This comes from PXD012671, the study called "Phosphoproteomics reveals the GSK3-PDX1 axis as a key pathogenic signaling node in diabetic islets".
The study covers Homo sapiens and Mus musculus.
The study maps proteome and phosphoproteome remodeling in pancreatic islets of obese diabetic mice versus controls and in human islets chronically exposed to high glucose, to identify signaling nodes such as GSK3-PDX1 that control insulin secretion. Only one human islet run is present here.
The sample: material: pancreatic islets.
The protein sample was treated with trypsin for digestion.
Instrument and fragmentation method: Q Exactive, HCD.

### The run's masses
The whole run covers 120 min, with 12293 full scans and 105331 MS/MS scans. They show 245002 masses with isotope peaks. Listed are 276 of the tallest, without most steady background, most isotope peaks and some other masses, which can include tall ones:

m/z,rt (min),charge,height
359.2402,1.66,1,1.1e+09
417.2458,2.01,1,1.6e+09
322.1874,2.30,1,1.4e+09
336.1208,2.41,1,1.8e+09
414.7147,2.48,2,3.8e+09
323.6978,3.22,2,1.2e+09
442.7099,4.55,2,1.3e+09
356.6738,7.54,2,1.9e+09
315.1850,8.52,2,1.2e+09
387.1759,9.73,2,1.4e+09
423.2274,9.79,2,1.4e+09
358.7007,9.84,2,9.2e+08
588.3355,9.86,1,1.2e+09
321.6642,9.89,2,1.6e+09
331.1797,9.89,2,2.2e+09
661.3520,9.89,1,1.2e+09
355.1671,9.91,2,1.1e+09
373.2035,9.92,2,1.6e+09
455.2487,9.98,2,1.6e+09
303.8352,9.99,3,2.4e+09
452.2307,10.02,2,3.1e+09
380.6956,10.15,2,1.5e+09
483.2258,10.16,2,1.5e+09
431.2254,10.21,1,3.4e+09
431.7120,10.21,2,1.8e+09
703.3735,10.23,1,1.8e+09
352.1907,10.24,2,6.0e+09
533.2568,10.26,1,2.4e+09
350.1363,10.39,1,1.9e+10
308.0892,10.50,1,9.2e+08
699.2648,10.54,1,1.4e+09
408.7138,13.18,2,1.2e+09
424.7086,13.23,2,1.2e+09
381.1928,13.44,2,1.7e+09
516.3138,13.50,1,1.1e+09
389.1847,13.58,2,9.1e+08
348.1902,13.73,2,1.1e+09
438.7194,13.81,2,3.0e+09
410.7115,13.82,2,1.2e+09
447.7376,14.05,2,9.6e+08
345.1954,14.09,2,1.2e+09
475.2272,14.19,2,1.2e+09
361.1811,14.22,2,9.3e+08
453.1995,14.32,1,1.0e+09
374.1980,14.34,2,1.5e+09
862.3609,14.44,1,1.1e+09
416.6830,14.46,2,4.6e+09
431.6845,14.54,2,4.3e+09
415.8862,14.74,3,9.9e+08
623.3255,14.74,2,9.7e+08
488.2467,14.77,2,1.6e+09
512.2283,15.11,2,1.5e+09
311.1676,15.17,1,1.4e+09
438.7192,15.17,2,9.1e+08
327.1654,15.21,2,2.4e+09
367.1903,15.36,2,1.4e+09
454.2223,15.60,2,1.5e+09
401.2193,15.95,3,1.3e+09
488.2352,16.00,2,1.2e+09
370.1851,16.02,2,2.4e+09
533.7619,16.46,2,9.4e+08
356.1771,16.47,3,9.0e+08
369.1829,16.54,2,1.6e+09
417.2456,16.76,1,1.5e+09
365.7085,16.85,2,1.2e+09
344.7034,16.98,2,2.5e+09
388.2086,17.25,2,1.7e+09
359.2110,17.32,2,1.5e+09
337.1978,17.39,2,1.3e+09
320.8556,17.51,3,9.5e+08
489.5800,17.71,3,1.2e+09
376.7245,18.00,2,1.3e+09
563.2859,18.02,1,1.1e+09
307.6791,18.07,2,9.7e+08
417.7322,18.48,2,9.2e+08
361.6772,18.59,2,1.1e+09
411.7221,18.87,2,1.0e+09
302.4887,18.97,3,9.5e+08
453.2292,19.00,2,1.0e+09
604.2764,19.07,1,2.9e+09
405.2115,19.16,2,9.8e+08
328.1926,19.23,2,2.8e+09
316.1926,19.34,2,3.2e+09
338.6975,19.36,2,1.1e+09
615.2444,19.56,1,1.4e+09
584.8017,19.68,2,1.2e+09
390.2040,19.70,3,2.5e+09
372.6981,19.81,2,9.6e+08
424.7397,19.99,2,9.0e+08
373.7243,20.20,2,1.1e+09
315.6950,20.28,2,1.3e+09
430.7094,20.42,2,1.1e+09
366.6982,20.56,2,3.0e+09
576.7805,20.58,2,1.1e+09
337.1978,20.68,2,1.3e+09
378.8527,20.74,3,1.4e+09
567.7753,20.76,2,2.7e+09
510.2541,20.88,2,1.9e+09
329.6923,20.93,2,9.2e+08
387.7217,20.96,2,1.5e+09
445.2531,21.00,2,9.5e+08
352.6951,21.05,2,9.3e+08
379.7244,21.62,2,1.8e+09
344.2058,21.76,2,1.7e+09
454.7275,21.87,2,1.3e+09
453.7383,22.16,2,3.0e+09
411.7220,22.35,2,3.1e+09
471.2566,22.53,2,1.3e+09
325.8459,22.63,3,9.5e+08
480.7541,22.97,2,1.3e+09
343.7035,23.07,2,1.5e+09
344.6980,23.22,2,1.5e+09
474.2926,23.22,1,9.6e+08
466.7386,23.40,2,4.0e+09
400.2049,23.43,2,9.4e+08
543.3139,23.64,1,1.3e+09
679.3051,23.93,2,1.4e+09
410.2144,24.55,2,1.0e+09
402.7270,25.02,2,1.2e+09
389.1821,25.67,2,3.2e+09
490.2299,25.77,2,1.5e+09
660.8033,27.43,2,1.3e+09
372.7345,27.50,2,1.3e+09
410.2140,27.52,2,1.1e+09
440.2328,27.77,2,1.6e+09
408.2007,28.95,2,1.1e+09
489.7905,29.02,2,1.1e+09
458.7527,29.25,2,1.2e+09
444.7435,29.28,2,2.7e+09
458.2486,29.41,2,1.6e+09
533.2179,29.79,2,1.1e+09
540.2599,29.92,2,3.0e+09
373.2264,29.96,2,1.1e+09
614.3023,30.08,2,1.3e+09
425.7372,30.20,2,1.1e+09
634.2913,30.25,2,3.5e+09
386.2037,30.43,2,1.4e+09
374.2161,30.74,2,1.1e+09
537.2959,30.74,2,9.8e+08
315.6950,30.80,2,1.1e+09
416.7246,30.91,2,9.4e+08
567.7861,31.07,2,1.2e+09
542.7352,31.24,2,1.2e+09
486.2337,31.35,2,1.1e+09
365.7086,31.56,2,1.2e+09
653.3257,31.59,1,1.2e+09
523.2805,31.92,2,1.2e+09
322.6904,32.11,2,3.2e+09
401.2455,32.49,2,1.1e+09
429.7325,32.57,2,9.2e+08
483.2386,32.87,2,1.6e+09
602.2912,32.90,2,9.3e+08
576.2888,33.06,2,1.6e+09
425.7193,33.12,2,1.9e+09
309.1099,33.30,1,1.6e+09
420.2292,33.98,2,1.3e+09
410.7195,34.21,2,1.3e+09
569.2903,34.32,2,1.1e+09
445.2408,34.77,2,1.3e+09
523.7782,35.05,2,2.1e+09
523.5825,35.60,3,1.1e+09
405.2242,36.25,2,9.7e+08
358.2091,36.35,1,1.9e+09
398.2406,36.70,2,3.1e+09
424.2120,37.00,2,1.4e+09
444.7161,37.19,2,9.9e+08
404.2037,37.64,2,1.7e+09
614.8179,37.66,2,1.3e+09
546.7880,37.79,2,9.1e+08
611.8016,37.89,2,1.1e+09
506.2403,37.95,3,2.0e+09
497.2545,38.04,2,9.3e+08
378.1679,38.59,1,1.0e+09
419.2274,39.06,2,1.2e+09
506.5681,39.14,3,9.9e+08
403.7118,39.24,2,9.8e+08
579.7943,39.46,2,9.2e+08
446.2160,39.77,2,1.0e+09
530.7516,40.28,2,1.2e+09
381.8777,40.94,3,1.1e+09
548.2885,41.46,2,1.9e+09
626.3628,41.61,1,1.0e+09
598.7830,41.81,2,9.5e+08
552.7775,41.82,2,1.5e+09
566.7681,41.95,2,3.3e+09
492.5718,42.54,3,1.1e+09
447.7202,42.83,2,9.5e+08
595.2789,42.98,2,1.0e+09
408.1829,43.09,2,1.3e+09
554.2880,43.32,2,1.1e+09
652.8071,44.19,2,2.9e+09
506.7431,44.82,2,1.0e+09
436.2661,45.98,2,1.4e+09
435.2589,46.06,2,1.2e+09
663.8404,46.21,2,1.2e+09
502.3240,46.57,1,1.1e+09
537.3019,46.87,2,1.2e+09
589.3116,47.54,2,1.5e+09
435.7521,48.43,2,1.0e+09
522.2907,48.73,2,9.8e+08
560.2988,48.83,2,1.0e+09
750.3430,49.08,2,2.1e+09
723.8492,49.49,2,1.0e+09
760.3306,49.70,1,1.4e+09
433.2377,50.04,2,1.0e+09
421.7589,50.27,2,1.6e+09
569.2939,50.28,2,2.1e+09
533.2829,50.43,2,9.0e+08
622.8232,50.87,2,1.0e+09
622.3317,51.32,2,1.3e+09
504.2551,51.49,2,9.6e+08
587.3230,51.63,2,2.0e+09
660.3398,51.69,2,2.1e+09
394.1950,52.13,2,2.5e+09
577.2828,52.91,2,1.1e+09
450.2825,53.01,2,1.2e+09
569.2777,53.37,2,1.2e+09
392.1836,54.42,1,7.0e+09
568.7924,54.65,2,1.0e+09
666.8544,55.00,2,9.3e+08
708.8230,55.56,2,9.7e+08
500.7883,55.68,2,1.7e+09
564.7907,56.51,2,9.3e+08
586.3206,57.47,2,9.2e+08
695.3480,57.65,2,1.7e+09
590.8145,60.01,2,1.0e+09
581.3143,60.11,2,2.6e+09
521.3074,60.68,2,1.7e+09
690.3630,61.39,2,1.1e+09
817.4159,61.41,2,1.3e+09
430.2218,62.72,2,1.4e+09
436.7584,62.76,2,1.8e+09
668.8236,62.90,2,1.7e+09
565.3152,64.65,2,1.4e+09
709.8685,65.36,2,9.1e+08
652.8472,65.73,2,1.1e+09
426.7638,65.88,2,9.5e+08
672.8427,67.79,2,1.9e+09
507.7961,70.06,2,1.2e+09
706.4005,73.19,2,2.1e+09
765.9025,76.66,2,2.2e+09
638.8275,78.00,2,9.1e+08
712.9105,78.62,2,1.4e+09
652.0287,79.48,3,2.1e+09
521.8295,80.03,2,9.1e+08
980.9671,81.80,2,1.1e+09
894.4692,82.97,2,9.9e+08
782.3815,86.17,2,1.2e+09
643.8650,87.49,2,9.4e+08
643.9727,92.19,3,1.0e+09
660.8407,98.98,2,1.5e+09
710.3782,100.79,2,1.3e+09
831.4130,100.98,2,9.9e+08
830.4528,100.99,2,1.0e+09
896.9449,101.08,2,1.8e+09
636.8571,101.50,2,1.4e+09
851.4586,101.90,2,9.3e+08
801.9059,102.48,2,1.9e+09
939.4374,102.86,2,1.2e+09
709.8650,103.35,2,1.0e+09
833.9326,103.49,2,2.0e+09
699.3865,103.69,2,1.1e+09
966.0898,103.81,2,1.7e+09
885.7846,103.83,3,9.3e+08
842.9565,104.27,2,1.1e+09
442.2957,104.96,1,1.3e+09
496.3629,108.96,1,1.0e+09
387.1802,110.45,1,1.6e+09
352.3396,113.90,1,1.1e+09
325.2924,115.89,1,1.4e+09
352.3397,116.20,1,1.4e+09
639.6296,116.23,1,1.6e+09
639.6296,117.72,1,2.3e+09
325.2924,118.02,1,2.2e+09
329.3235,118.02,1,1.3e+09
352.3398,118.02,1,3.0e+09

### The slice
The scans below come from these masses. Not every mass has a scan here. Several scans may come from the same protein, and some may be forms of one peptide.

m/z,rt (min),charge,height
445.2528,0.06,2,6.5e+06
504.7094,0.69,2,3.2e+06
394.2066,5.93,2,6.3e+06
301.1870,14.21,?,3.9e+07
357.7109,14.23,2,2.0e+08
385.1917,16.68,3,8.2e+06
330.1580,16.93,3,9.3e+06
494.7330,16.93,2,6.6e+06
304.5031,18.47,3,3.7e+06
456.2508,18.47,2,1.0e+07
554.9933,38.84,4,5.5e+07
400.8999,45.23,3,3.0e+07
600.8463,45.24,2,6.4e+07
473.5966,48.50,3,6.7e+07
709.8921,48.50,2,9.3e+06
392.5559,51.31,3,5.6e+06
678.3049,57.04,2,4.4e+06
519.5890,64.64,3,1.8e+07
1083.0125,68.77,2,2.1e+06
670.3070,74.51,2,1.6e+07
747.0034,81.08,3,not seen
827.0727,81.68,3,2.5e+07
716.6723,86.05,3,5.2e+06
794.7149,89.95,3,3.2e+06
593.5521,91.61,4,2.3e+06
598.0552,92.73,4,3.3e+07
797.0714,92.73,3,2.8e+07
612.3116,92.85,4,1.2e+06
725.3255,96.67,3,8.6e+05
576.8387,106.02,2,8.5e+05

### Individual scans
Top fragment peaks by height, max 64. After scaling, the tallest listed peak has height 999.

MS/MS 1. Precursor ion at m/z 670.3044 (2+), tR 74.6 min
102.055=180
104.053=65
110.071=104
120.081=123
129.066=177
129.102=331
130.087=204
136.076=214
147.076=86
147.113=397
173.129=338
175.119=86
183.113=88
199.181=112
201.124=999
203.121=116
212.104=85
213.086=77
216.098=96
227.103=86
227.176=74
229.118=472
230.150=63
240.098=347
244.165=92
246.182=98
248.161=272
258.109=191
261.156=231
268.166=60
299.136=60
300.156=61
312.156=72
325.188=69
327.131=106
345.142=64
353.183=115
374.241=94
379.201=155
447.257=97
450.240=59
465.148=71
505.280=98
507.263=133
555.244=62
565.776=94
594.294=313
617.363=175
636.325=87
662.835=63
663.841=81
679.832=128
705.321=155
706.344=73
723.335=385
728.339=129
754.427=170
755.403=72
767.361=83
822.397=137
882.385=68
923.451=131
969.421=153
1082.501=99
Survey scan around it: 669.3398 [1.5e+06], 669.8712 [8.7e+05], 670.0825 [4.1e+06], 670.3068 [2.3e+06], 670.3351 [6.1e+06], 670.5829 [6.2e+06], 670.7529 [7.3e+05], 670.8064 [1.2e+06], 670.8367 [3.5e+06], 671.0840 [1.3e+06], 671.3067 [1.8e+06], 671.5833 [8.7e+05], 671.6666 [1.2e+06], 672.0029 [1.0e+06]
Peak labels:
| m/z | ion |
|---|---|
| 147.113 | y1 |
| 261.156 | y2 |
| 374.241 | y3 |
| 505.280 | y4 |
| 636.325 | y5 |
| 767.361 | y6 |
| 882.385 | y7 |
| 969.421 | y8 |
| 1082.501 | y9 |
| 258.109 | b2 |
| 129.102 | y1-H2O |
| 130.087 | y1-NH3 |
| 240.098 | b2-H2O |
| 353.183 | b3-H2O |
| 555.244 | b5-H2O |
| 102.055 | a1 |
| 465.148 | internal-SDMM |
| 104.053 | immonium M |
Peptide: EQLSDMMMINK
Est. probability: 99%

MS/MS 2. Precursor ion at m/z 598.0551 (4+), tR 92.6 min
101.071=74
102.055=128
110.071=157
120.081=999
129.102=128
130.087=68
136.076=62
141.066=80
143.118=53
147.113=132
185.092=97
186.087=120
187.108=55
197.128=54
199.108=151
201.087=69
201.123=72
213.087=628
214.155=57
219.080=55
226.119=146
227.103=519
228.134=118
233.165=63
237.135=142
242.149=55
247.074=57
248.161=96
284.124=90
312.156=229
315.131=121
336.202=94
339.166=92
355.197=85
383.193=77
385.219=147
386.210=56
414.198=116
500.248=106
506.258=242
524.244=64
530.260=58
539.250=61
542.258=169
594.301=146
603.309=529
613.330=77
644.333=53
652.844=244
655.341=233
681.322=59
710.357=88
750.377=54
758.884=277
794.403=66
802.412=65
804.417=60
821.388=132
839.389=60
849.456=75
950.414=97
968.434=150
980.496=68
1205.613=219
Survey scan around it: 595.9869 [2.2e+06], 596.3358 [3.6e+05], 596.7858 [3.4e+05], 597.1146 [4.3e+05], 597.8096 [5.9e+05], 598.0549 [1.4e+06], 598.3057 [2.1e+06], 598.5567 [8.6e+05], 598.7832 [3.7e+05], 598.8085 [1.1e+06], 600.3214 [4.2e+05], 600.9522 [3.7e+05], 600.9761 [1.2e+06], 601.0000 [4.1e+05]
Peak labels:
| m/z | ion |
|---|---|
| 147.113 | y1 |
| 248.161 | y2 |
| 385.219 | y3 |
| 500.248 | y4 |
| 613.330 | y5 |
| 849.456 | y7 |
| 980.496 | y8 |
| 1205.613 | y10 |
| 603.309 | y10++ |
| 652.844 | y11++ |
| 710.357 | y12++ |
| 758.884 | y13++ |
| 506.258 | y13+++ |
| 794.403 | y14++ |
| 186.087 | b3 |
| 315.131 | b4 |
| 414.198 | b5 |
| 542.258 | b6 |
| 655.341 | b7 |
| 802.412 | b8 |
| 129.102 | y1-H2O |
| 130.087 | y1-NH3 |
| 594.301 | y10-H2O++ |
| 644.333 | y11-NH3++ |
| 750.377 | y13-NH3++ |
| 524.244 | b6-H2O |
| 185.092 | internal-PD-CO |
| 197.128 | internal-VP |
| 201.087 | internal-AE |
| 213.087 | internal-PD |
| 214.155 | internal-QI-CO |
| 226.119 | internal-PQ |
| 228.134 | internal-VQ |
| 237.135 | internal-HV |
| 242.149 | internal-QI |
| 284.124 | internal-APD |
| 312.156 | internal-PDV |
| 383.193 | internal-APDV |
| 101.071 | immonium Q |
| 102.055 | immonium E |
| 110.071 | immonium H |
| 120.081 | immonium F |
Peptide: GGAEVQIFAPDVPQMHVIDHTK
Est. probability: 99%

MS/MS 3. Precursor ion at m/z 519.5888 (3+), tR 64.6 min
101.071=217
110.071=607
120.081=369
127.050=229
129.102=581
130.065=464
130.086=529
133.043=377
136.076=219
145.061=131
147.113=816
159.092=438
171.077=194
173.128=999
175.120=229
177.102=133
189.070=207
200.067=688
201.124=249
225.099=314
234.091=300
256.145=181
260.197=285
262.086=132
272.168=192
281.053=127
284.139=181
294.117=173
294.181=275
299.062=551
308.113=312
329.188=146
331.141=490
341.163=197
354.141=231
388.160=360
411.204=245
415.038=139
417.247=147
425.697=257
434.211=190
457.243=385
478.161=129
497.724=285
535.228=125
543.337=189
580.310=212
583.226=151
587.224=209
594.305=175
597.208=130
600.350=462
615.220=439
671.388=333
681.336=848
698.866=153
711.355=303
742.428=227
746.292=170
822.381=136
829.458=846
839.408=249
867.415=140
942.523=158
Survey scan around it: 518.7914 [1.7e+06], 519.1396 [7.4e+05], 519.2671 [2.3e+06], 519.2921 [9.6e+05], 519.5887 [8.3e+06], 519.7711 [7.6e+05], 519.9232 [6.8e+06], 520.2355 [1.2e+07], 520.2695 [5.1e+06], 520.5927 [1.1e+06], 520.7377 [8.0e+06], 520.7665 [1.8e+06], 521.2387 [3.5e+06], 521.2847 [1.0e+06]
Peak labels:
| m/z | ion |
|---|---|
| 147.113 | y1 |
| 260.197 | y2 |
| 272.168 | y4++ |
| 600.350 | y5 |
| 671.388 | y6 |
| 742.428 | y7 |
| 829.458 | y8 |
| 698.866 | y13++ |
| 262.086 | b2 |
| 478.161 | b4 |
| 615.220 | b5 |
| 308.113 | b5++ |
| 129.102 | y1-H2O |
| 130.086 | y1-NH3 |
| 597.208 | b5-H2O |
| 133.043 | a1 |
| 234.091 | a2 |
| 587.224 | a5 |
| 341.163 | internal-GPW |
| 354.141 | internal-TDH |
| 110.071 | immonium H |
| 159.092 | immonium W |
Peptide: C[Carbamidomethyl]TTDHISAAGPWLK
Est. probability: 99%

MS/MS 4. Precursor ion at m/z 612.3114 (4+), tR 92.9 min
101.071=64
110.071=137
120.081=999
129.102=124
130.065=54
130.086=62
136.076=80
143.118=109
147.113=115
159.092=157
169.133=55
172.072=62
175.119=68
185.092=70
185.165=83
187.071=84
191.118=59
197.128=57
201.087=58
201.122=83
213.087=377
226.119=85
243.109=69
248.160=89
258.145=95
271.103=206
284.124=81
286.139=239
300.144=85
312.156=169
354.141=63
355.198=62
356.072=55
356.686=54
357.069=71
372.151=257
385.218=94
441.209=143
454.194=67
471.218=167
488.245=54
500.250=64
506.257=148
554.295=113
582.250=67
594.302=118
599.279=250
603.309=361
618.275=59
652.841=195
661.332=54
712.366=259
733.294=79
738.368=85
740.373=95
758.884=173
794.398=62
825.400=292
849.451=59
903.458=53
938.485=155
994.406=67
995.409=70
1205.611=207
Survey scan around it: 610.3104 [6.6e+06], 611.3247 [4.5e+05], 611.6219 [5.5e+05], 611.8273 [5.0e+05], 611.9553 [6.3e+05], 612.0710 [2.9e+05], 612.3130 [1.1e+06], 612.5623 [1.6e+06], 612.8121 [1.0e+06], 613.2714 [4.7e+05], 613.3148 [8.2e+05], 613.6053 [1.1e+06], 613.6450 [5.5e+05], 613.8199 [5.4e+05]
Relative to scan 2, this peptide measures about 57.03 Da heavier. Shared peaks include scan 2's y4, y7, y10, y10++, y11++, y13++, y13+++ and y14++. Shifted by that mass: scan 2's b3 to 243.109, b4 to 372.151, b5 to 471.218, b6 to 599.279, b7 to 712.366.
Peak labels:
| m/z | ion |
|---|---|
| 147.113 | y1 |
| 248.160 | y2 |
| 385.218 | y3 |
| 500.250 | y4 |
| 849.451 | y7 |
| 1205.611 | y10 |
| 603.309 | y10++ |
| 652.841 | y11++ |
| 758.884 | y13++ |
| 506.257 | y13+++ |
| 794.398 | y14++ |
| 172.072 | b2 |
| 243.109 | b3 |
| 372.151 | b4 |
| 471.218 | b5 |
| 599.279 | b6 |
| 712.366 | b7 |
| 129.102 | y1-H2O |
| 130.086 | y1-NH3 |
| 594.302 | y10-H2O++ |
| 354.141 | b4-H2O |
| 582.250 | b6-NH3 |
| 169.133 | internal-VP-CO |
| 185.092 | internal-PD-CO |
| 197.128 | internal-VP |
| 201.087 | internal-AE |
| 213.087 | internal-PD |
| 226.119 | internal-PQ |
| 284.124 | internal-APD |
| 312.156 | internal-PDV |
| 101.071 | immonium Q |
| 110.071 | immonium H |
| 120.081 | immonium F |
Peptide: [Carbamidomethyl]-GGAEVQIFAPDVPQMHVIDHTK
Est. probability: 60%
Runners-up: something else - 40%

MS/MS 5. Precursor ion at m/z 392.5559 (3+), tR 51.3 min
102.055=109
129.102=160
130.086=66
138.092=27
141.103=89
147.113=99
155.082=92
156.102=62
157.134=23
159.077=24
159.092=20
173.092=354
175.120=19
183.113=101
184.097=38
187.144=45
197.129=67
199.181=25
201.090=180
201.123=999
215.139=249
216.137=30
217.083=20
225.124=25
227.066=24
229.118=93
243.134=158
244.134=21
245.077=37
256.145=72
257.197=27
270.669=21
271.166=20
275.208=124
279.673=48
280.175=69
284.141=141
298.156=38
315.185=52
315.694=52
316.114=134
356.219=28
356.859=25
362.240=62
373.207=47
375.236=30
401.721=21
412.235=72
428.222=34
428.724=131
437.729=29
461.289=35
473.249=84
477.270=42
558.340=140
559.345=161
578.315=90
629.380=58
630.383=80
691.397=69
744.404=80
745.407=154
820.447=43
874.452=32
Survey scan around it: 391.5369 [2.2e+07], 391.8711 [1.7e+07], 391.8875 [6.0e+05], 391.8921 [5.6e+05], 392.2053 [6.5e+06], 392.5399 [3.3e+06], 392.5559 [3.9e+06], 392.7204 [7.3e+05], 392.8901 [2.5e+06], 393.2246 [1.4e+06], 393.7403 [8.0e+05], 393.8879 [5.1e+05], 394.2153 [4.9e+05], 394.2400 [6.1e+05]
Peak labels:
| m/z | ion |
|---|---|
| 147.113 | y1 |
| 275.208 | y2 |
| 362.240 | y3 |
| 477.270 | y4 |
| 578.315 | y5 |
| 691.397 | y6 |
| 820.447 | y7 |
| 243.134 | b2 |
| 356.219 | b3 |
| 129.102 | y1-H2O |
| 130.086 | y1-NH3 |
| 257.197 | y2-H2O |
| 401.721 | y7-H2O++ |
| 225.124 | b2-H2O |
| 215.139 | a2 |
| 102.055 | immonium E |
Peptide: LELEITDSKK
Est. probability: 99%
Looks chimeric with: DLAEDAPWKK (3+, m/z 391.54): b2 229.118, y3 461.289, y4 558.340, y5 629.380, y6 744.404

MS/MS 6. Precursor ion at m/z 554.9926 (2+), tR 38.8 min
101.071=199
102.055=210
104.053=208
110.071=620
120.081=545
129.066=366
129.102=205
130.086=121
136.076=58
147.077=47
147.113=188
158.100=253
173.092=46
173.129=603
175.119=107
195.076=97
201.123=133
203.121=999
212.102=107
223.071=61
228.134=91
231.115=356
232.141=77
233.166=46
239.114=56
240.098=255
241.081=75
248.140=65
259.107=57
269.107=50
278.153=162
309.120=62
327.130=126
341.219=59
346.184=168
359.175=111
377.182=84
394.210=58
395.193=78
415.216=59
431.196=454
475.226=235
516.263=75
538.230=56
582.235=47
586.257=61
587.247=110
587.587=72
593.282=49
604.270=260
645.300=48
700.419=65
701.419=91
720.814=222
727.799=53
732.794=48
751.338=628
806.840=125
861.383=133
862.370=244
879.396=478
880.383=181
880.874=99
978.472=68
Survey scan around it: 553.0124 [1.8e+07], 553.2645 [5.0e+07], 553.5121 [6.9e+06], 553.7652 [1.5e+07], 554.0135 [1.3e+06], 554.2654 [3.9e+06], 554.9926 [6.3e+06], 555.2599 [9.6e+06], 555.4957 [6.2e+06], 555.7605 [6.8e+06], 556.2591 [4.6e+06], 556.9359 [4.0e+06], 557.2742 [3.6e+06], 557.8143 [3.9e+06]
Peak labels: -
Peptide: unknown
Seems to contain ions of: MVQFEENGR (2+, m/z 555.26): y1 175.119, b2 231.115, y2 232.141, y3 346.184, b3 359.175, y4 475.226, y5 604.270, y6 751.338, y7 879.396

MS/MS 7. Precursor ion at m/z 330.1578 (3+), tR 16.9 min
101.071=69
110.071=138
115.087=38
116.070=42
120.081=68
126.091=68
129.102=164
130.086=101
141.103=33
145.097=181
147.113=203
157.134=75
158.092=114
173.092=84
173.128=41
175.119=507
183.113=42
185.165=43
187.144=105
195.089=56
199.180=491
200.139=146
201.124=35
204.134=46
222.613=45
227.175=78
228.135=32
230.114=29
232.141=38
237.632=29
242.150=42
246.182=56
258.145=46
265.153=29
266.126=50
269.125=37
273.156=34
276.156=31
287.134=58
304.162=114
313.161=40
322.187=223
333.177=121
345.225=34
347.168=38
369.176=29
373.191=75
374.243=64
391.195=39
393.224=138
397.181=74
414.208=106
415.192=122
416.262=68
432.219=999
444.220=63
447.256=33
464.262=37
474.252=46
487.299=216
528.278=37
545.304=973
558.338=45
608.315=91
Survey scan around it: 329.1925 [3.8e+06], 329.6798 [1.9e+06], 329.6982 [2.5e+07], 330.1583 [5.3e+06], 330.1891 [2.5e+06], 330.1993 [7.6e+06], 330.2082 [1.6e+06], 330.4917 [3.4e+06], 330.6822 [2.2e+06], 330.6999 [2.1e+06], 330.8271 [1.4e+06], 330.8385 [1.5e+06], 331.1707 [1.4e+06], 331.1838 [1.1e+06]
Peak labels:
| m/z | ion |
|---|---|
| 175.119 | y1 |
| 322.187 | y2 |
| 393.224 | y3 |
| 464.262 | y4 |
| 608.315 | y6 |
| 373.191 | y7++ |
| 158.092 | y1-NH3 |
| 110.071 | immonium H |
| 120.081 | immonium F |
Peptide: DGAHGSAAFR
Est. probability: 99%

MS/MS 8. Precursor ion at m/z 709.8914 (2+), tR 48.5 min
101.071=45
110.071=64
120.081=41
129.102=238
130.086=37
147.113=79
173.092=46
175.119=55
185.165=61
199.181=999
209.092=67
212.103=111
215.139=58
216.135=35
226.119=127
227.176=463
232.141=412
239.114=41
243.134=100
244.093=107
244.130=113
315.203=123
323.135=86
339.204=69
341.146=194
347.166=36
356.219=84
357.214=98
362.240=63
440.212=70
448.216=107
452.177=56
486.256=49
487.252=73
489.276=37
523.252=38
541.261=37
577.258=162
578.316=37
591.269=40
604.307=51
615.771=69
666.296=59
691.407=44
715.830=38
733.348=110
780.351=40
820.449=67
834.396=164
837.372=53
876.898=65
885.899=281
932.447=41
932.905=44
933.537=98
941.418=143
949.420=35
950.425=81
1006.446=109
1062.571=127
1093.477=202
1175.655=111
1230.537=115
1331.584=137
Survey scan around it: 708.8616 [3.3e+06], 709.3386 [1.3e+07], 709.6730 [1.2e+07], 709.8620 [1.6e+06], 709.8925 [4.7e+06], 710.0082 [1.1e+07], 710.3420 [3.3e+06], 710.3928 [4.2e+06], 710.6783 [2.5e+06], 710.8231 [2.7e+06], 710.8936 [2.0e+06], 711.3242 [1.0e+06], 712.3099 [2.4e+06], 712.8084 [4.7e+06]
Compared with scan 5, the neutral mass is about 243.12 Da heavier. Recurring here: that scan's y1, y3, y5, y6 and y7. Shifted by that mass: that scan's b2 to 486.256 (b4 here).
Peak labels:
| m/z | ion |
|---|---|
| 147.113 | y1 |
| 362.240 | y3 |
| 578.316 | y5 |
| 691.407 | y6 |
| 820.449 | y7 |
| 933.537 | y8 |
| 1062.571 | y9 |
| 1175.655 | y10 |
| 244.130 | b2 |
| 357.214 | b3 |
| 486.256 | b4 |
| 129.102 | y1-H2O |
| 130.086 | y1-NH3 |
| 226.119 | b2-H2O |
| 339.204 | b3-H2O |
| 216.135 | a2 |
Peptide: DKLELEITDSKK
Est. probability: 99%
Looks chimeric with: IIEPNEVTHSGDTGVETDGR (3+, m/z 709.34): y1 175.119, b2 227.176, y2 232.141, y3 347.166, b3 356.219, y4 448.216, y5 577.258, y7 733.348, y8 834.396, y9 949.420, y10 1006.446, y11 1093.477, y12 1230.537, y13 1331.584

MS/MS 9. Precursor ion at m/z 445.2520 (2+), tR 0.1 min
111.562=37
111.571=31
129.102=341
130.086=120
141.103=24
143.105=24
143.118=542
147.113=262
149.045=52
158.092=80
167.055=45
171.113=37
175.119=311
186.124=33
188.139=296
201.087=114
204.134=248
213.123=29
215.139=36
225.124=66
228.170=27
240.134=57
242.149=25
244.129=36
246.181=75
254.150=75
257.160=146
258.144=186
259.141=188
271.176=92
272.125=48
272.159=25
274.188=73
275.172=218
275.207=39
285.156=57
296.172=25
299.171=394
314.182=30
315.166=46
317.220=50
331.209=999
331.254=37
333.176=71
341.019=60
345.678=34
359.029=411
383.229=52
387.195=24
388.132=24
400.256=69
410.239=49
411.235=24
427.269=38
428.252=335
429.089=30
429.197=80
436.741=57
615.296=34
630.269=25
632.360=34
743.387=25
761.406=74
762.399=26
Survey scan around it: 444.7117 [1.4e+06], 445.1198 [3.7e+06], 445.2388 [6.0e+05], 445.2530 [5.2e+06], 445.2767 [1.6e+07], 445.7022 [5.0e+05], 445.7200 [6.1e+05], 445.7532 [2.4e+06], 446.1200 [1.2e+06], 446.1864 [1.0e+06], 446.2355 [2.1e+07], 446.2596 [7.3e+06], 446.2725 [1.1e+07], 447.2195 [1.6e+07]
Peak labels:
| m/z | ion |
|---|---|
| 147.113 | y1 |
| 275.207 | y2 |
| 632.360 | y5 |
| 761.406 | y6 |
| 258.144 | b2 |
| 615.296 | b5 |
| 743.387 | b6 |
| 129.102 | y1-H2O |
| 130.086 | y1-NH3 |
| 240.134 | b2-H2O |
| 436.741 | parent-NH3++ |
Peptide: KEEEVKK
Est. probability: 85%
Runners-up: something else - 15%

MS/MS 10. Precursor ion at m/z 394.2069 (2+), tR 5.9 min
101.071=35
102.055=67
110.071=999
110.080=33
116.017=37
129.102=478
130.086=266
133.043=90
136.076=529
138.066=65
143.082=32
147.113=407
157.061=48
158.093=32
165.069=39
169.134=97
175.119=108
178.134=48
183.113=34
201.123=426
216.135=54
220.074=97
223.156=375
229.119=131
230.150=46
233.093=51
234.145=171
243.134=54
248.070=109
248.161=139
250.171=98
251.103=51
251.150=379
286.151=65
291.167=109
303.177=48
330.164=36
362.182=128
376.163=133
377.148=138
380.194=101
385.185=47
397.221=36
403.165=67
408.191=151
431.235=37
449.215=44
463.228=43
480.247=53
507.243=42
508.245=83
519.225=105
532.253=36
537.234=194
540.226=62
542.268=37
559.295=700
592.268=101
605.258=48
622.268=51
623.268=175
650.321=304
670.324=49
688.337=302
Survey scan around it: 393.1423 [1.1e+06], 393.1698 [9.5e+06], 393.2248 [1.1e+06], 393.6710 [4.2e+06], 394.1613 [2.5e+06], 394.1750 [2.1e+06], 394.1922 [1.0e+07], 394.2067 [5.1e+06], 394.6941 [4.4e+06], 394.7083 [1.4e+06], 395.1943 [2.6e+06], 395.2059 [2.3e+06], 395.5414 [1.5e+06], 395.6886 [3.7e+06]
Peak labels:
| m/z | ion |
|---|---|
| 175.119 | y1 |
| 303.177 | y2 |
| 431.235 | y3 |
| 559.295 | y5 |
| 688.337 | y6 |
| 229.119 | b2 |
| 158.093 | y1-NH3 |
| 286.151 | y2-NH3 |
| 542.268 | y5-NH3 |
| 670.324 | y6-H2O |
| 201.123 | a2 |
| 385.185 | internal-GAQQ |
| 101.071 | immonium Q |
| 102.055 | immonium E |
Peptide: VEGAQQR
Est. probability: 95%

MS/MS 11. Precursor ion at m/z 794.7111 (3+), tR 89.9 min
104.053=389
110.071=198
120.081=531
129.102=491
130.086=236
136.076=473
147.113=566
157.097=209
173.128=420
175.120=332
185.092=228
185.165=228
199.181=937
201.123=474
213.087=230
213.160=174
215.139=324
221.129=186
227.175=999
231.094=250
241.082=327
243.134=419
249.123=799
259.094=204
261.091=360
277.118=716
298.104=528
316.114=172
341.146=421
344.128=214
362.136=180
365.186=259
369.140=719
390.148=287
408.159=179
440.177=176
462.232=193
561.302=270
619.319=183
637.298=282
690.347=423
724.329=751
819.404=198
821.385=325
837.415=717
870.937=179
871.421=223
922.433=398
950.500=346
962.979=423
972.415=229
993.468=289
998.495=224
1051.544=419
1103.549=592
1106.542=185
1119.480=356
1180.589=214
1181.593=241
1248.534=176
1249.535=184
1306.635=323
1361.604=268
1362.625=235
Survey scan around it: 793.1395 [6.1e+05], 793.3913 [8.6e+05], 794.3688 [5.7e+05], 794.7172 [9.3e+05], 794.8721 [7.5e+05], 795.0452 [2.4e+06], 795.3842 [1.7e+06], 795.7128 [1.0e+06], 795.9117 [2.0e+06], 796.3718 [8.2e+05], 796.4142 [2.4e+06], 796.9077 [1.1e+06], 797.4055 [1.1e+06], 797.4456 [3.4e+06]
Peak labels:
| m/z | ion |
|---|---|
| 175.120 | y1 |
| 462.232 | y4 |
| 561.302 | y5 |
| 690.347 | y6 |
| 821.385 | y7 |
| 922.433 | y8 |
| 993.468 | y9 |
| 1306.635 | y12 |
| 870.937 | y16++ |
| 962.979 | y18++ |
| 998.495 | y19++ |
| 259.094 | b2 |
| 316.114 | b3 |
| 241.082 | b2-H2O |
| 298.104 | b3-H2O |
| 369.140 | b4-H2O |
| 440.177 | b5-H2O |
| 344.128 | internal-TME-H2O |
| 362.136 | internal-TME |
| 619.319 | internal-PSPTHV |
| 104.053 | immonium M |
| 110.071 | immonium H |
Peptide: EEGAAPSPTHVAELATMEVESAR
Est. probability: 99%

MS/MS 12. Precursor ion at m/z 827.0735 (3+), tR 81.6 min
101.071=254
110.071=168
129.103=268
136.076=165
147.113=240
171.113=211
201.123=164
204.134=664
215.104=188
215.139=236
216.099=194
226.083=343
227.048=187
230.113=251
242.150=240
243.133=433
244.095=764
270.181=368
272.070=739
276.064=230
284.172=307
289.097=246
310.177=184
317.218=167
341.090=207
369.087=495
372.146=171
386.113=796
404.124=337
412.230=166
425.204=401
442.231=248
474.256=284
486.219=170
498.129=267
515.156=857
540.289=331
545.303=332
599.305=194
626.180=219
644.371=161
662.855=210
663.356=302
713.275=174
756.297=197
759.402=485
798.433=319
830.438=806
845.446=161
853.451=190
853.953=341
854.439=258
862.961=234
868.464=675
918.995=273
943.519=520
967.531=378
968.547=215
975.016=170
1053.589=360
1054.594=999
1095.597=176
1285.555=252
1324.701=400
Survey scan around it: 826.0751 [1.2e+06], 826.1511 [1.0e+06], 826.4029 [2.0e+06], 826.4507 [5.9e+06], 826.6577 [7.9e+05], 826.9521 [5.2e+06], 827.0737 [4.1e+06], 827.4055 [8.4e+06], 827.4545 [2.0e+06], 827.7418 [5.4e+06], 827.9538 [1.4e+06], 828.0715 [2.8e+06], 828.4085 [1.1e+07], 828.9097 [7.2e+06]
Peak labels:
| m/z | ion |
|---|---|
| 147.113 | y1 |
| 284.172 | y2 |
| 412.230 | y3 |
| 540.289 | y4 |
| 868.464 | y7 |
| 967.531 | y8 |
| 1095.597 | y9 |
| 1324.701 | y11 |
| 662.855 | y11++ |
| 798.433 | y14++ |
| 918.995 | y16++ |
| 289.097 | b2 |
| 386.113 | b3 |
| 515.156 | b4 |
| 756.297 | b6 |
| 129.103 | y1-H2O |
| 853.451 | y15-H2O++ |
| 853.953 | y15-NH3++ |
| 272.070 | b2-NH3 |
| 369.087 | b3-NH3 |
| 498.129 | b4-NH3 |
| 101.071 | immonium Q |
| 110.071 | immonium H |
| 663.356 | y11++ isotope |
Peptide: C[Carbamidomethyl]QN[Ammonia-loss]EQLQTAVTQQVSQIQQHK
Est. probability: 65%
Runners-up: C[Carbamidomethyl]Q[Ammonia-loss]NEQLQTAVTQQVSQIQQHK - 5%; something else - 30%
The site of the modification is ambiguous.

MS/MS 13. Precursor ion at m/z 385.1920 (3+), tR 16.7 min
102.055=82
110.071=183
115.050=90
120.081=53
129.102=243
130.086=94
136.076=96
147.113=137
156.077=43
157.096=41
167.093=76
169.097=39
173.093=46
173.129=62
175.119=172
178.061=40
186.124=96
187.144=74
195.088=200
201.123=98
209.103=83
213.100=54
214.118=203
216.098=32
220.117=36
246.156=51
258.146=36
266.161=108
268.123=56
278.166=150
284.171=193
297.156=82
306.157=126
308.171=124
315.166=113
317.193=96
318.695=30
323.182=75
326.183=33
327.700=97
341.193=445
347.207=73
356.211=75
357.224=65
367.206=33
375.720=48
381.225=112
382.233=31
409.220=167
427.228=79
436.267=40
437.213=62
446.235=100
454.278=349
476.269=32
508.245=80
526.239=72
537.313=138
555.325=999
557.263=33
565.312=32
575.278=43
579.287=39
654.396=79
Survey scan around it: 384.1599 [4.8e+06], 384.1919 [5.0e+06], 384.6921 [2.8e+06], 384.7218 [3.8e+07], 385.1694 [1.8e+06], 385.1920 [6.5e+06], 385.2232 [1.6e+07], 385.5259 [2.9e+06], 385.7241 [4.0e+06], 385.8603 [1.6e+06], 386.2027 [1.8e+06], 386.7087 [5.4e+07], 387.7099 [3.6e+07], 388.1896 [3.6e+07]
Peak labels:
| m/z | ion |
|---|---|
| 175.119 | y1 |
| 246.156 | y2 |
| 317.193 | y3 |
| 446.235 | y4 |
| 575.278 | y5 |
| 209.103 | b2 |
| 308.171 | b3 |
| 437.213 | b4 |
| 579.287 | b6 |
| 557.263 | y5-H2O |
| 409.220 | a4 |
| 102.055 | immonium E |
| 110.071 | immonium H |
Peptide: AHVEAAEEAAR
Est. probability: 99%

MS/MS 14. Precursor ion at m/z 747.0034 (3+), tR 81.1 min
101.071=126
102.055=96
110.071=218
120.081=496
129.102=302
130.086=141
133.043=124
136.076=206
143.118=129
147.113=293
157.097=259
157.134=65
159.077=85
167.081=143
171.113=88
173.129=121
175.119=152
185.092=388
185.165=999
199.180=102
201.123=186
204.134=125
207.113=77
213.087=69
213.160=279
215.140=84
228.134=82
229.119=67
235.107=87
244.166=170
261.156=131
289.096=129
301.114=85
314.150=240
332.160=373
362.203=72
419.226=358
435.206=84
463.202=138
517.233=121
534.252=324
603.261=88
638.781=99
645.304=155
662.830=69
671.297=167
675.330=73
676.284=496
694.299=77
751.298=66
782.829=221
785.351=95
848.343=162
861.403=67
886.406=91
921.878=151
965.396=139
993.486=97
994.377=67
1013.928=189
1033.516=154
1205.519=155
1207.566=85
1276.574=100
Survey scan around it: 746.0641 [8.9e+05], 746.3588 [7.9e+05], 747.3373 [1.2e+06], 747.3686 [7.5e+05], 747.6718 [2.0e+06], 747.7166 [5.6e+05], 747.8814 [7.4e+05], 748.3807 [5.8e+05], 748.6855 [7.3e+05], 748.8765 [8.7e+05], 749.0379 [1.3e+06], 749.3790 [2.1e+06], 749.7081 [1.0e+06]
Peak labels:
| m/z | ion |
|---|---|
| 147.113 | y1 |
| 204.134 | y2 |
| 261.156 | y3 |
| 362.203 | y4 |
| 419.226 | y5 |
| 534.252 | y6 |
| 785.351 | y8 |
| 886.406 | y9 |
| 517.233 | y10++ |
| 1205.519 | y12 |
| 603.261 | y12++ |
| 638.781 | y13++ |
| 782.829 | y15++ |
| 848.343 | y16++ |
| 921.878 | y17++ |
| 965.396 | y18++ |
| 1013.928 | y19++ |
| 676.284 | y19+++ |
| 213.160 | b2 |
| 129.102 | y1-H2O |
| 130.086 | y1-NH3 |
| 694.299 | y14-NH3++ |
| 185.165 | a2 |
| 157.097 | internal-PS-CO |
| 159.077 | internal-GT |
| 167.081 | internal-PS-H2O |
| 185.092 | internal-PS |
| 207.113 | internal-SF-CO |
| 235.107 | internal-SF |
| 289.096 | internal-C[Carbamidomethyl]Q |
| 314.150 | internal-PSF-H2O |
| 332.160 | internal-PSF |
| 463.202 | internal-PSFM |
| 101.071 | immonium Q |
| 110.071 | immonium H |
| 120.081 | immonium F |
| 133.043 | immonium C(cam) |
Peptide: VIPSFMC[Carbamidomethyl]QAGDFTNHN[Deamidated]GTGGK
Est. probability: 98%

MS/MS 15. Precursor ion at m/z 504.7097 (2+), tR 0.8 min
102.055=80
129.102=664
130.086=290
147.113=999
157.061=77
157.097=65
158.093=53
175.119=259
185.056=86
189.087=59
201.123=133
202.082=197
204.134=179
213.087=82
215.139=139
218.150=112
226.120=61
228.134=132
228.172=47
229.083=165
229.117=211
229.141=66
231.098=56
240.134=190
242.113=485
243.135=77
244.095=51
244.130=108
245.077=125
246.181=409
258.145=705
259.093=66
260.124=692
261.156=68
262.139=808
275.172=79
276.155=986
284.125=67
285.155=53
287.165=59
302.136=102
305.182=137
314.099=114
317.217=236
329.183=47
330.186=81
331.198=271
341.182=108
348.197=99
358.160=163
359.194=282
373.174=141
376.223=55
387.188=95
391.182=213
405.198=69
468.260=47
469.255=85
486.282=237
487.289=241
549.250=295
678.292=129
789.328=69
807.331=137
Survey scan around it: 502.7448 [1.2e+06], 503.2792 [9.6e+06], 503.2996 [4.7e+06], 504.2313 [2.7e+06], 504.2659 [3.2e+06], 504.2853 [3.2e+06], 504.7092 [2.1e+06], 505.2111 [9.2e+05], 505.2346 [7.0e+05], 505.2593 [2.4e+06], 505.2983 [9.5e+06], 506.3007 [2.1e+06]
Peak labels:
| m/z | ion |
|---|---|
| 147.113 | y1 |
| 276.155 | y2 |
| 405.198 | y3 |
| 549.250 | y5 |
| 678.292 | y6 |
| 807.331 | y7 |
| 202.082 | b2 |
| 129.102 | y1-H2O |
| 130.086 | y1-NH3 |
| 258.145 | y2-H2O |
| 387.188 | y3-H2O |
| 789.328 | y7-H2O |
| 185.056 | b2-NH3 |
| 314.099 | b3-NH3 |
| 102.055 | immonium E |
Peptide: SNEEGSEEK
Est. probability: 99%

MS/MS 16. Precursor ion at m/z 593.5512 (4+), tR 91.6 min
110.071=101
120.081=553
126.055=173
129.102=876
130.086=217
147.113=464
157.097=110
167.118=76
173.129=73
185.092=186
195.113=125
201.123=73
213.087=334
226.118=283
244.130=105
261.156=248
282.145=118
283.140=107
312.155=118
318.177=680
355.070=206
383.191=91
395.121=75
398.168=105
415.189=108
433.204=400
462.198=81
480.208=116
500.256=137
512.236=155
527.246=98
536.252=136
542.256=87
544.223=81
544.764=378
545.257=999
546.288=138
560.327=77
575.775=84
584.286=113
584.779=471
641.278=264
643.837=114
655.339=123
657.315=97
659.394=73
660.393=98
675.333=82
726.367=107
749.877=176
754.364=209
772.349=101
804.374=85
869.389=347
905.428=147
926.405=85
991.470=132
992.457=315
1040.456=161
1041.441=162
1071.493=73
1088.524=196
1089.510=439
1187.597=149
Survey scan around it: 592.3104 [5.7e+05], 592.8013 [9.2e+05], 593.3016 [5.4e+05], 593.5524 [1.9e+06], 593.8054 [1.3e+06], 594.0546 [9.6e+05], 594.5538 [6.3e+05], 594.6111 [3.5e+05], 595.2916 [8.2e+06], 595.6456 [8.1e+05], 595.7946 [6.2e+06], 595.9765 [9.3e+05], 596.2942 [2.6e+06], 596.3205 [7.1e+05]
Peak labels: -
Peptide: unidentified

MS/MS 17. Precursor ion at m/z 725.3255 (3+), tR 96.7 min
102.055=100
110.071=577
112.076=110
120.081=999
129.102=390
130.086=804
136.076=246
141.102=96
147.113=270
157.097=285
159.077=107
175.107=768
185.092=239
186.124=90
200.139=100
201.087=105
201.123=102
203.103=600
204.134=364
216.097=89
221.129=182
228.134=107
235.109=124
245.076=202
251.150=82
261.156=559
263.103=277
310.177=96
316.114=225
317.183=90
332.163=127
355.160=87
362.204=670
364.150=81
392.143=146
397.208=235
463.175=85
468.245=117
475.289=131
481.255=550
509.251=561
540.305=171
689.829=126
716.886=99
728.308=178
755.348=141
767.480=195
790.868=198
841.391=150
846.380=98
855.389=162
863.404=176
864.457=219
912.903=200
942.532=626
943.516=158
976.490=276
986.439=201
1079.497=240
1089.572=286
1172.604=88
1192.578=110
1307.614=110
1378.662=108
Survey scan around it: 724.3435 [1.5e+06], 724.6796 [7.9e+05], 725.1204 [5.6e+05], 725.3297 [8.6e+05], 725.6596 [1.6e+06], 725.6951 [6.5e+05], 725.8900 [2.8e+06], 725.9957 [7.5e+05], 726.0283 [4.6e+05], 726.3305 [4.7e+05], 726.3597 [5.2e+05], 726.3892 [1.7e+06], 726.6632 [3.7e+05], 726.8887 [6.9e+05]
Peak labels:
| m/z | ion |
|---|---|
| 147.113 | y1 |
| 310.177 | y2 |
| 397.208 | y3 |
| 728.308 | y6 |
| 841.391 | y7 |
| 1079.497 | y9 |
| 1192.578 | y10 |
| 1307.614 | y11 |
| 1378.662 | y12 |
| 689.829 | y12++ |
| 755.348 | y13++ |
| 790.868 | y14++ |
| 855.389 | y15++ |
| 912.903 | y16++ |
| 986.439 | y17++ |
| 203.103 | b2 |
| 129.102 | y1-H2O |
| 130.086 | y1-NH3 |
| 846.380 | y15-H2O++ |
| 185.092 | b2-H2O |
| 332.163 | b3-H2O |
| 175.107 | a2 |
| 201.087 | internal-EA |
| 201.123 | internal-LS |
| 235.109 | internal-FD-CO |
| 245.076 | internal-DE |
| 251.150 | internal-LH |
| 263.103 | internal-FD |
| 316.114 | internal-DEA |
| 364.150 | internal-TFD |
| 392.143 | internal-FDE |
| 102.055 | immonium E |
| 110.071 | immonium H |
| 120.081 | immonium F |
| 136.076 | immonium Y |
Peptide: TTFDEAMADLHTLSEDSYK
Est. probability: 99%

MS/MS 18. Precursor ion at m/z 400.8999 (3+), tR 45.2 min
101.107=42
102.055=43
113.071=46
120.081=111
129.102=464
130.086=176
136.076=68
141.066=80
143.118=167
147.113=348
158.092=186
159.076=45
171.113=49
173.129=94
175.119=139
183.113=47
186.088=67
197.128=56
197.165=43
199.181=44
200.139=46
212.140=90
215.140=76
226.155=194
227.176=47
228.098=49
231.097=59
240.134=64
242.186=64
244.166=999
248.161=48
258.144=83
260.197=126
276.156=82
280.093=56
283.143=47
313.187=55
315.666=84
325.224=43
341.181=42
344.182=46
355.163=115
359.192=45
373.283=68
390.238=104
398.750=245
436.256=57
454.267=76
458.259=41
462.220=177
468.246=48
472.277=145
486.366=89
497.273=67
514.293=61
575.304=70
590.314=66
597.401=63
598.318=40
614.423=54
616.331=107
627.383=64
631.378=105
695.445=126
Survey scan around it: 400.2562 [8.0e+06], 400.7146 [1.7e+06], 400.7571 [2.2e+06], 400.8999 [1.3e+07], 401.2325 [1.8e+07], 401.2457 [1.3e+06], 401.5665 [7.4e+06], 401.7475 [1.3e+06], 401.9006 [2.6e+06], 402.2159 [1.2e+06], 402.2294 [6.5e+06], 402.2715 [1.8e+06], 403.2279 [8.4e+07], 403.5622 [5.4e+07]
Peak labels:
| m/z | ion |
|---|---|
| 147.113 | y1 |
| 244.166 | y2 |
| 359.192 | y3 |
| 458.259 | y4 |
| 616.331 | y6 |
| 242.186 | b2 |
| 472.277 | b4 |
| 129.102 | y1-H2O |
| 130.086 | y1-NH3 |
| 226.155 | y2-H2O |
| 341.181 | y3-H2O |
| 598.318 | y6-H2O |
| 325.224 | b3-H2O |
| 454.267 | b4-H2O |
| 101.107 | a1 |
| 240.134 | internal-GTV-H2O |
| 258.144 | internal-GTV |
| 344.182 | internal-LTE |
| 102.055 | immonium E |
Peptide: KLTELGTVDPK
Est. probability: 99%

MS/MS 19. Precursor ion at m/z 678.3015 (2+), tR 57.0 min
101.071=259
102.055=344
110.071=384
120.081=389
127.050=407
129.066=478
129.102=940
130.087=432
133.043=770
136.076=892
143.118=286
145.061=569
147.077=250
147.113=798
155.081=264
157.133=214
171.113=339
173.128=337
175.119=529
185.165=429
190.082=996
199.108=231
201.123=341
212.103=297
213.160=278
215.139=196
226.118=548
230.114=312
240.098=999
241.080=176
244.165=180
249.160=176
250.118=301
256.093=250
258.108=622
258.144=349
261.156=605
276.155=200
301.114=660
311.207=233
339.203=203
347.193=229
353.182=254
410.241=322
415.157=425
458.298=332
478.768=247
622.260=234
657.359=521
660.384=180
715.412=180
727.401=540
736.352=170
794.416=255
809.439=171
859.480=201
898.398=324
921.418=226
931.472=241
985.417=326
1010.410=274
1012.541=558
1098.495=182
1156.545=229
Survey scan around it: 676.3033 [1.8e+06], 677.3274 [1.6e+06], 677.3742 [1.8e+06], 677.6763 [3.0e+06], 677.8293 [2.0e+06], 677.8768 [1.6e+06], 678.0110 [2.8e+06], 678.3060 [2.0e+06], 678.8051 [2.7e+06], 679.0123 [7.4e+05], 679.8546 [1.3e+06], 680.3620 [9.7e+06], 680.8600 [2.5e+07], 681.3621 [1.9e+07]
Peak labels:
| m/z | ion |
|---|---|
| 147.113 | y1 |
| 261.156 | y2 |
| 898.398 | y7 |
| 985.417 | y8 |
| 1098.495 | y9 |
| 258.108 | b2 |
| 129.102 | y1-H2O |
| 130.087 | y1-NH3 |
| 921.418 | y8-CH4SO |
| 240.098 | b2-H2O |
| 241.080 | b2-NH3 |
| 353.182 | b3-H2O |
| 102.055 | a1 |
| 230.114 | a2 |
| 101.071 | immonium Q |
Peptide: EQLSDMM[Oxidation]MINK
Est. probability: 40%
Runners-up: EQLSDM[Oxidation]MMINK - 30%; EQLSDMMM[Oxidation]INK - 30%
The site of the modification is ambiguous.

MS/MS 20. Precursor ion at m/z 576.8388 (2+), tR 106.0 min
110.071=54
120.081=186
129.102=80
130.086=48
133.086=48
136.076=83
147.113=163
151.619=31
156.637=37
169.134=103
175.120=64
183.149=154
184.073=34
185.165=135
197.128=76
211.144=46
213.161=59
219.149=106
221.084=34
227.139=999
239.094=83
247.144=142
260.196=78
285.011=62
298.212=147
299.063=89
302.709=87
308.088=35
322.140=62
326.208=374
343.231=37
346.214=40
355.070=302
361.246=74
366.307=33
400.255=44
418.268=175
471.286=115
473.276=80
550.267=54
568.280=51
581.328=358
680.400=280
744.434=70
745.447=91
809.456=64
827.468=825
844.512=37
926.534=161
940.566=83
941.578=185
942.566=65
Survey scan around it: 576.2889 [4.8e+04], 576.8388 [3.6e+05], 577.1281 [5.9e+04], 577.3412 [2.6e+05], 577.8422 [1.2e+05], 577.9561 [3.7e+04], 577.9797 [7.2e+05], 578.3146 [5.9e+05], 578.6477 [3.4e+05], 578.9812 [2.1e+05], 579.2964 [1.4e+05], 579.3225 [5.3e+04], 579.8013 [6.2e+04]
Peak labels:
| m/z | ion |
|---|---|
| 147.113 | y1 |
| 260.196 | y2 |
| 361.246 | y3 |
| 418.268 | y4 |
| 581.328 | y5 |
| 680.400 | y6 |
| 827.468 | y7 |
| 926.534 | y8 |
| 227.139 | b2 |
| 326.208 | b3 |
| 473.276 | b4 |
| 129.102 | y1-H2O |
| 130.086 | y1-NH3 |
| 343.231 | y3-H2O |
| 400.255 | y4-H2O |
| 809.456 | y7-H2O |
| 298.212 | a3 |
| 185.165 | internal-LV-CO |
| 213.161 | internal-LV |
| 219.149 | internal-VF-CO |
| 247.144 | internal-VF |
| 322.140 | internal-YGT |
| 346.214 | internal-VFV |
| 120.081 | immonium F |
| 136.076 | immonium Y |
Peptide: [Acetyl]-ALVFVYGTLK
Est. probability: 99%

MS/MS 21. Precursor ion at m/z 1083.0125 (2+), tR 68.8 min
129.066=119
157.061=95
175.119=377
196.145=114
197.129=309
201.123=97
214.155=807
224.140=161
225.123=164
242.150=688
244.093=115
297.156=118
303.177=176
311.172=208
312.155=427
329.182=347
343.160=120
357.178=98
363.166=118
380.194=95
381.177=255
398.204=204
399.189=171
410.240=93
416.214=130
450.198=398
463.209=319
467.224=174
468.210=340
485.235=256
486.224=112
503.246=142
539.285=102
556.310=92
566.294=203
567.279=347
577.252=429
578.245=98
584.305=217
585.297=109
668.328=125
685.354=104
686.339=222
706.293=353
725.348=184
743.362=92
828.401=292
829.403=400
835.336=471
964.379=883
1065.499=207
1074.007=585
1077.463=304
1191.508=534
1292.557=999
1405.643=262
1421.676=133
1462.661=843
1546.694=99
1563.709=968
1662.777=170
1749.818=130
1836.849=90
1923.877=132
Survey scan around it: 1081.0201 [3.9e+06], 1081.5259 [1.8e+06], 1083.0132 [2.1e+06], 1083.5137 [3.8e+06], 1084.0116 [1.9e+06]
Peak labels:
| m/z | ion |
|---|---|
| 175.119 | y1 |
| 303.177 | y2 |
| 463.209 | y3 |
| 577.252 | y4 |
| 706.293 | y5 |
| 835.336 | y6 |
| 964.379 | y7 |
| 1077.463 | y8 |
| 1191.508 | y9 |
| 1292.557 | y10 |
| 1405.643 | y11 |
| 1462.661 | y12 |
| 1563.709 | y13 |
| 1662.777 | y14 |
| 1749.818 | y15 |
| 1836.849 | y16 |
| 1923.877 | y17 |
| 242.150 | b2 |
| 329.182 | b3 |
| 416.214 | b4 |
| 503.246 | b5 |
| 1546.694 | y13-NH3 |
| 224.140 | b2-H2O |
| 225.123 | b2-NH3 |
| 311.172 | b3-H2O |
| 312.155 | b3-NH3 |
| 398.204 | b4-H2O |
| 399.189 | b4-NH3 |
| 485.235 | b5-H2O |
| 486.224 | b5-NH3 |
| 584.305 | b6-H2O |
| 685.354 | b7-H2O |
| 686.339 | b7-NH3 |
| 743.362 | b8-NH3 |
| 214.155 | a2 |
| 1074.007 | parent-H2O++ |
| 201.123 | internal-LS |
| 244.093 | internal-EN |
| 357.178 | internal-NIE |
Peptide: QLSSSVTGLTNIEEENC[Carbamidomethyl]QR
Est. probability: 99%

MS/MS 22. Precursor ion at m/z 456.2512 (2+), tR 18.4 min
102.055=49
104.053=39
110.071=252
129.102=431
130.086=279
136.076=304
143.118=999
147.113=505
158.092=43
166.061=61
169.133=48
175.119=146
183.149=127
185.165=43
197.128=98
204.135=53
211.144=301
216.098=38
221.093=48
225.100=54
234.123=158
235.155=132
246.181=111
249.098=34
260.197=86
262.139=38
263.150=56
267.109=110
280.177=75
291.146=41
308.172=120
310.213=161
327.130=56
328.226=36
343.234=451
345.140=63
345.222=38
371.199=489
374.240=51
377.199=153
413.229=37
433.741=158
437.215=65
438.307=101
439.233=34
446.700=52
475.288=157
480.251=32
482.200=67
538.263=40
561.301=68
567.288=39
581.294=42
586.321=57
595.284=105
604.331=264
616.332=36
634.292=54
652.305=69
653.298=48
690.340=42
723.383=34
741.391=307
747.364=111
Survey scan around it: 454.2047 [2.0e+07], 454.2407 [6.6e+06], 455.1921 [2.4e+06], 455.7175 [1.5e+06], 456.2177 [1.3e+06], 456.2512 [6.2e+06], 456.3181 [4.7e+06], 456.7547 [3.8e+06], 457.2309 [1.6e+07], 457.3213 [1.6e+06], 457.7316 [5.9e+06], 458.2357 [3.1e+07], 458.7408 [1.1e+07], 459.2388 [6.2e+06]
Peak labels:
| m/z | ion |
|---|---|
| 147.113 | y1 |
| 260.197 | y2 |
| 374.240 | y3 |
| 475.288 | y4 |
| 604.331 | y5 |
| 741.391 | y6 |
| 371.199 | y6++ |
| 308.172 | b2 |
| 437.215 | b3 |
| 538.263 | b4 |
| 652.305 | b5 |
| 129.102 | y1-H2O |
| 130.086 | y1-NH3 |
| 586.321 | y5-H2O |
| 723.383 | y6-H2O |
| 634.292 | b5-H2O |
| 143.118 | a1 |
| 280.177 | a2 |
| 216.098 | internal-TN |
| 249.098 | internal-HE-H2O |
| 267.109 | internal-HE |
| 327.130 | internal-ETN-H2O |
| 345.140 | internal-ETN |
| 482.200 | internal-HETN |
| 102.055 | immonium E |
| 110.071 | immonium H |
Peptide: [Carbamidomethyl]-IHETNLK
Est. probability: 90%

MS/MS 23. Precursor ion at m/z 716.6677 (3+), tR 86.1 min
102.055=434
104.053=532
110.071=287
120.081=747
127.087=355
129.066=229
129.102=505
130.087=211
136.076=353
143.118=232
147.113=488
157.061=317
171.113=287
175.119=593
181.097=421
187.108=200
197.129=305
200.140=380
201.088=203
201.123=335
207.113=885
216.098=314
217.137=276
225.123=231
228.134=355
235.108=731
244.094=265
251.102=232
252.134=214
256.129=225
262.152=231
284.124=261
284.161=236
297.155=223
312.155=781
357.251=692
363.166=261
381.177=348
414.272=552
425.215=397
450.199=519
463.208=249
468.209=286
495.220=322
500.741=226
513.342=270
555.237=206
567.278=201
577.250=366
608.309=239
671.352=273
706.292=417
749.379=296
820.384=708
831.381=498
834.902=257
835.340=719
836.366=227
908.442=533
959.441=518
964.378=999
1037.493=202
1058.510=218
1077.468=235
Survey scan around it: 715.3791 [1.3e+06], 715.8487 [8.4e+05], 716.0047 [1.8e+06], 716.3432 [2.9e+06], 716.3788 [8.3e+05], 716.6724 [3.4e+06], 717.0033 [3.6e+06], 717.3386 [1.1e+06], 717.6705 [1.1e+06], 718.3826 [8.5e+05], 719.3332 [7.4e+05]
Compared with scan 21, the neutral mass is about 17.03 Da lighter. The peaks in common include scan 21's y1, y3, y4, y5, y6, y7 and y8. Moved by the same mass: scan 21's b2 to 225.123, b3 to 312.155.
Peak labels:
| m/z | ion |
|---|---|
| 175.119 | y1 |
| 463.208 | y3 |
| 577.250 | y4 |
| 706.292 | y5 |
| 835.340 | y6 |
| 964.378 | y7 |
| 1077.468 | y8 |
| 225.123 | b2 |
| 312.155 | b3 |
| 207.113 | b2-H2O |
| 381.177 | b4-H2O |
| 468.209 | b5-H2O |
| 567.278 | b6-H2O |
| 197.129 | a2 |
| 284.161 | a3 |
| 102.055 | immonium E |
Peptide: [Gln->pyro-Glu]-QLSSSVTGLTNIEEENC[Carbamidomethyl]QR
Est. probability: 99%

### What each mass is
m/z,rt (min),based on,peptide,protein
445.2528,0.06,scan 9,KEEEVKK,USO1
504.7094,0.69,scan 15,SNEEGSEEK,SFN
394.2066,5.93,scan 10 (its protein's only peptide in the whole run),VEGAQQR,TMEM9 (rests on one peptide)
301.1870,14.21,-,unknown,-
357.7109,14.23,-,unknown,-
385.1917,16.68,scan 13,AHVEAAEEAAR,TRIM56
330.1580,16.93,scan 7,DGAHGSAAFR,GGACT
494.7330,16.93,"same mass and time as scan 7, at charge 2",DGAHGSAAFR,GGACT
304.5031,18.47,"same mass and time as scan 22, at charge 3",[Carbamidomethyl]-IHETNLK,ACO2
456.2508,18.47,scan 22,[Carbamidomethyl]-IHETNLK,ACO2
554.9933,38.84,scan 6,unknown,-
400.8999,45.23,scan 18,KLTELGTVDPK,IQGAP1
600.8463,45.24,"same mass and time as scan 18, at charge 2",KLTELGTVDPK,IQGAP1
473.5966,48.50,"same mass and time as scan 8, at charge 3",DKLELEITDSKK,USO1
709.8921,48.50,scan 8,DKLELEITDSKK,USO1
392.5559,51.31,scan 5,LELEITDSKK,USO1
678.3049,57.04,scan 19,EQLSDMM[Oxidation]MINK (site uncertain),IQGAP1
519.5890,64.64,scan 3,C[Carbamidomethyl]TTDHISAAGPWLK,ACO2
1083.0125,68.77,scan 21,QLSSSVTGLTNIEEENC[Carbamidomethyl]QR,IQGAP1
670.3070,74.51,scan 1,EQLSDMMMINK,IQGAP1
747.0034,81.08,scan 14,VIPSFMC[Carbamidomethyl]QAGDFTNHN[Deamidated]GTGGK,PPIF
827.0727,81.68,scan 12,C[Carbamidomethyl]QN[Ammonia-loss]EQLQTAVTQQVSQIQQHK (uncertain),"USO1, if the peptide is right"
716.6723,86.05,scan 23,[Gln->pyro-Glu]-QLSSSVTGLTNIEEENC[Carbamidomethyl]QR,IQGAP1
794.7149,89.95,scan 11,EEGAAPSPTHVAELATMEVESAR,SNX15
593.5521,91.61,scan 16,unknown,-
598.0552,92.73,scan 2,GGAEVQIFAPDVPQMHVIDHTK,GATD3
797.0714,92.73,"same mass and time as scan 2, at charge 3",GGAEVQIFAPDVPQMHVIDHTK,GATD3
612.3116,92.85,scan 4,[Carbamidomethyl]-GGAEVQIFAPDVPQMHVIDHTK (uncertain),"GATD3, if the peptide is right"
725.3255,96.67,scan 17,TTFDEAMADLHTLSEDSYK,SFN
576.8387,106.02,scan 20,[Acetyl]-ALVFVYGTLK,GGACT

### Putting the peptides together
- Scans 1, 18, 19, 21 and 23: 3 peptides of Ras GTPase-activating-like protein IQGAP1 (IQGAP1, P46940). These scans cover residues 478-496, 943-953 and 1465-1475 of its 1657 residues.
- Scans 3 and 22: 2 peptides of Aconitate hydratase, mitochondrial (ACO2, Q99798). These scans cover residues 592-605 and 694-700 of its 780 residues.
- Scans 5, 8 and 9: 3 peptides of General vesicular transport factor p115 (USO1, O60763). These scans cover residues 637-643 and 893-904 of its 962 residues. Scan 12 may belong here too.
- Scans 7 and 20: 2 peptides of Gamma-glutamylaminecyclotransferase (GGACT, Q9BVM4). These scans cover residues 2-11 and 22-31 of its 153 residues.
- Scans 15 and 17: 2 peptides of 14-3-3 protein sigma (SFN, P31947). These scans cover residues 69-77 and 196-214 of its 248 residues.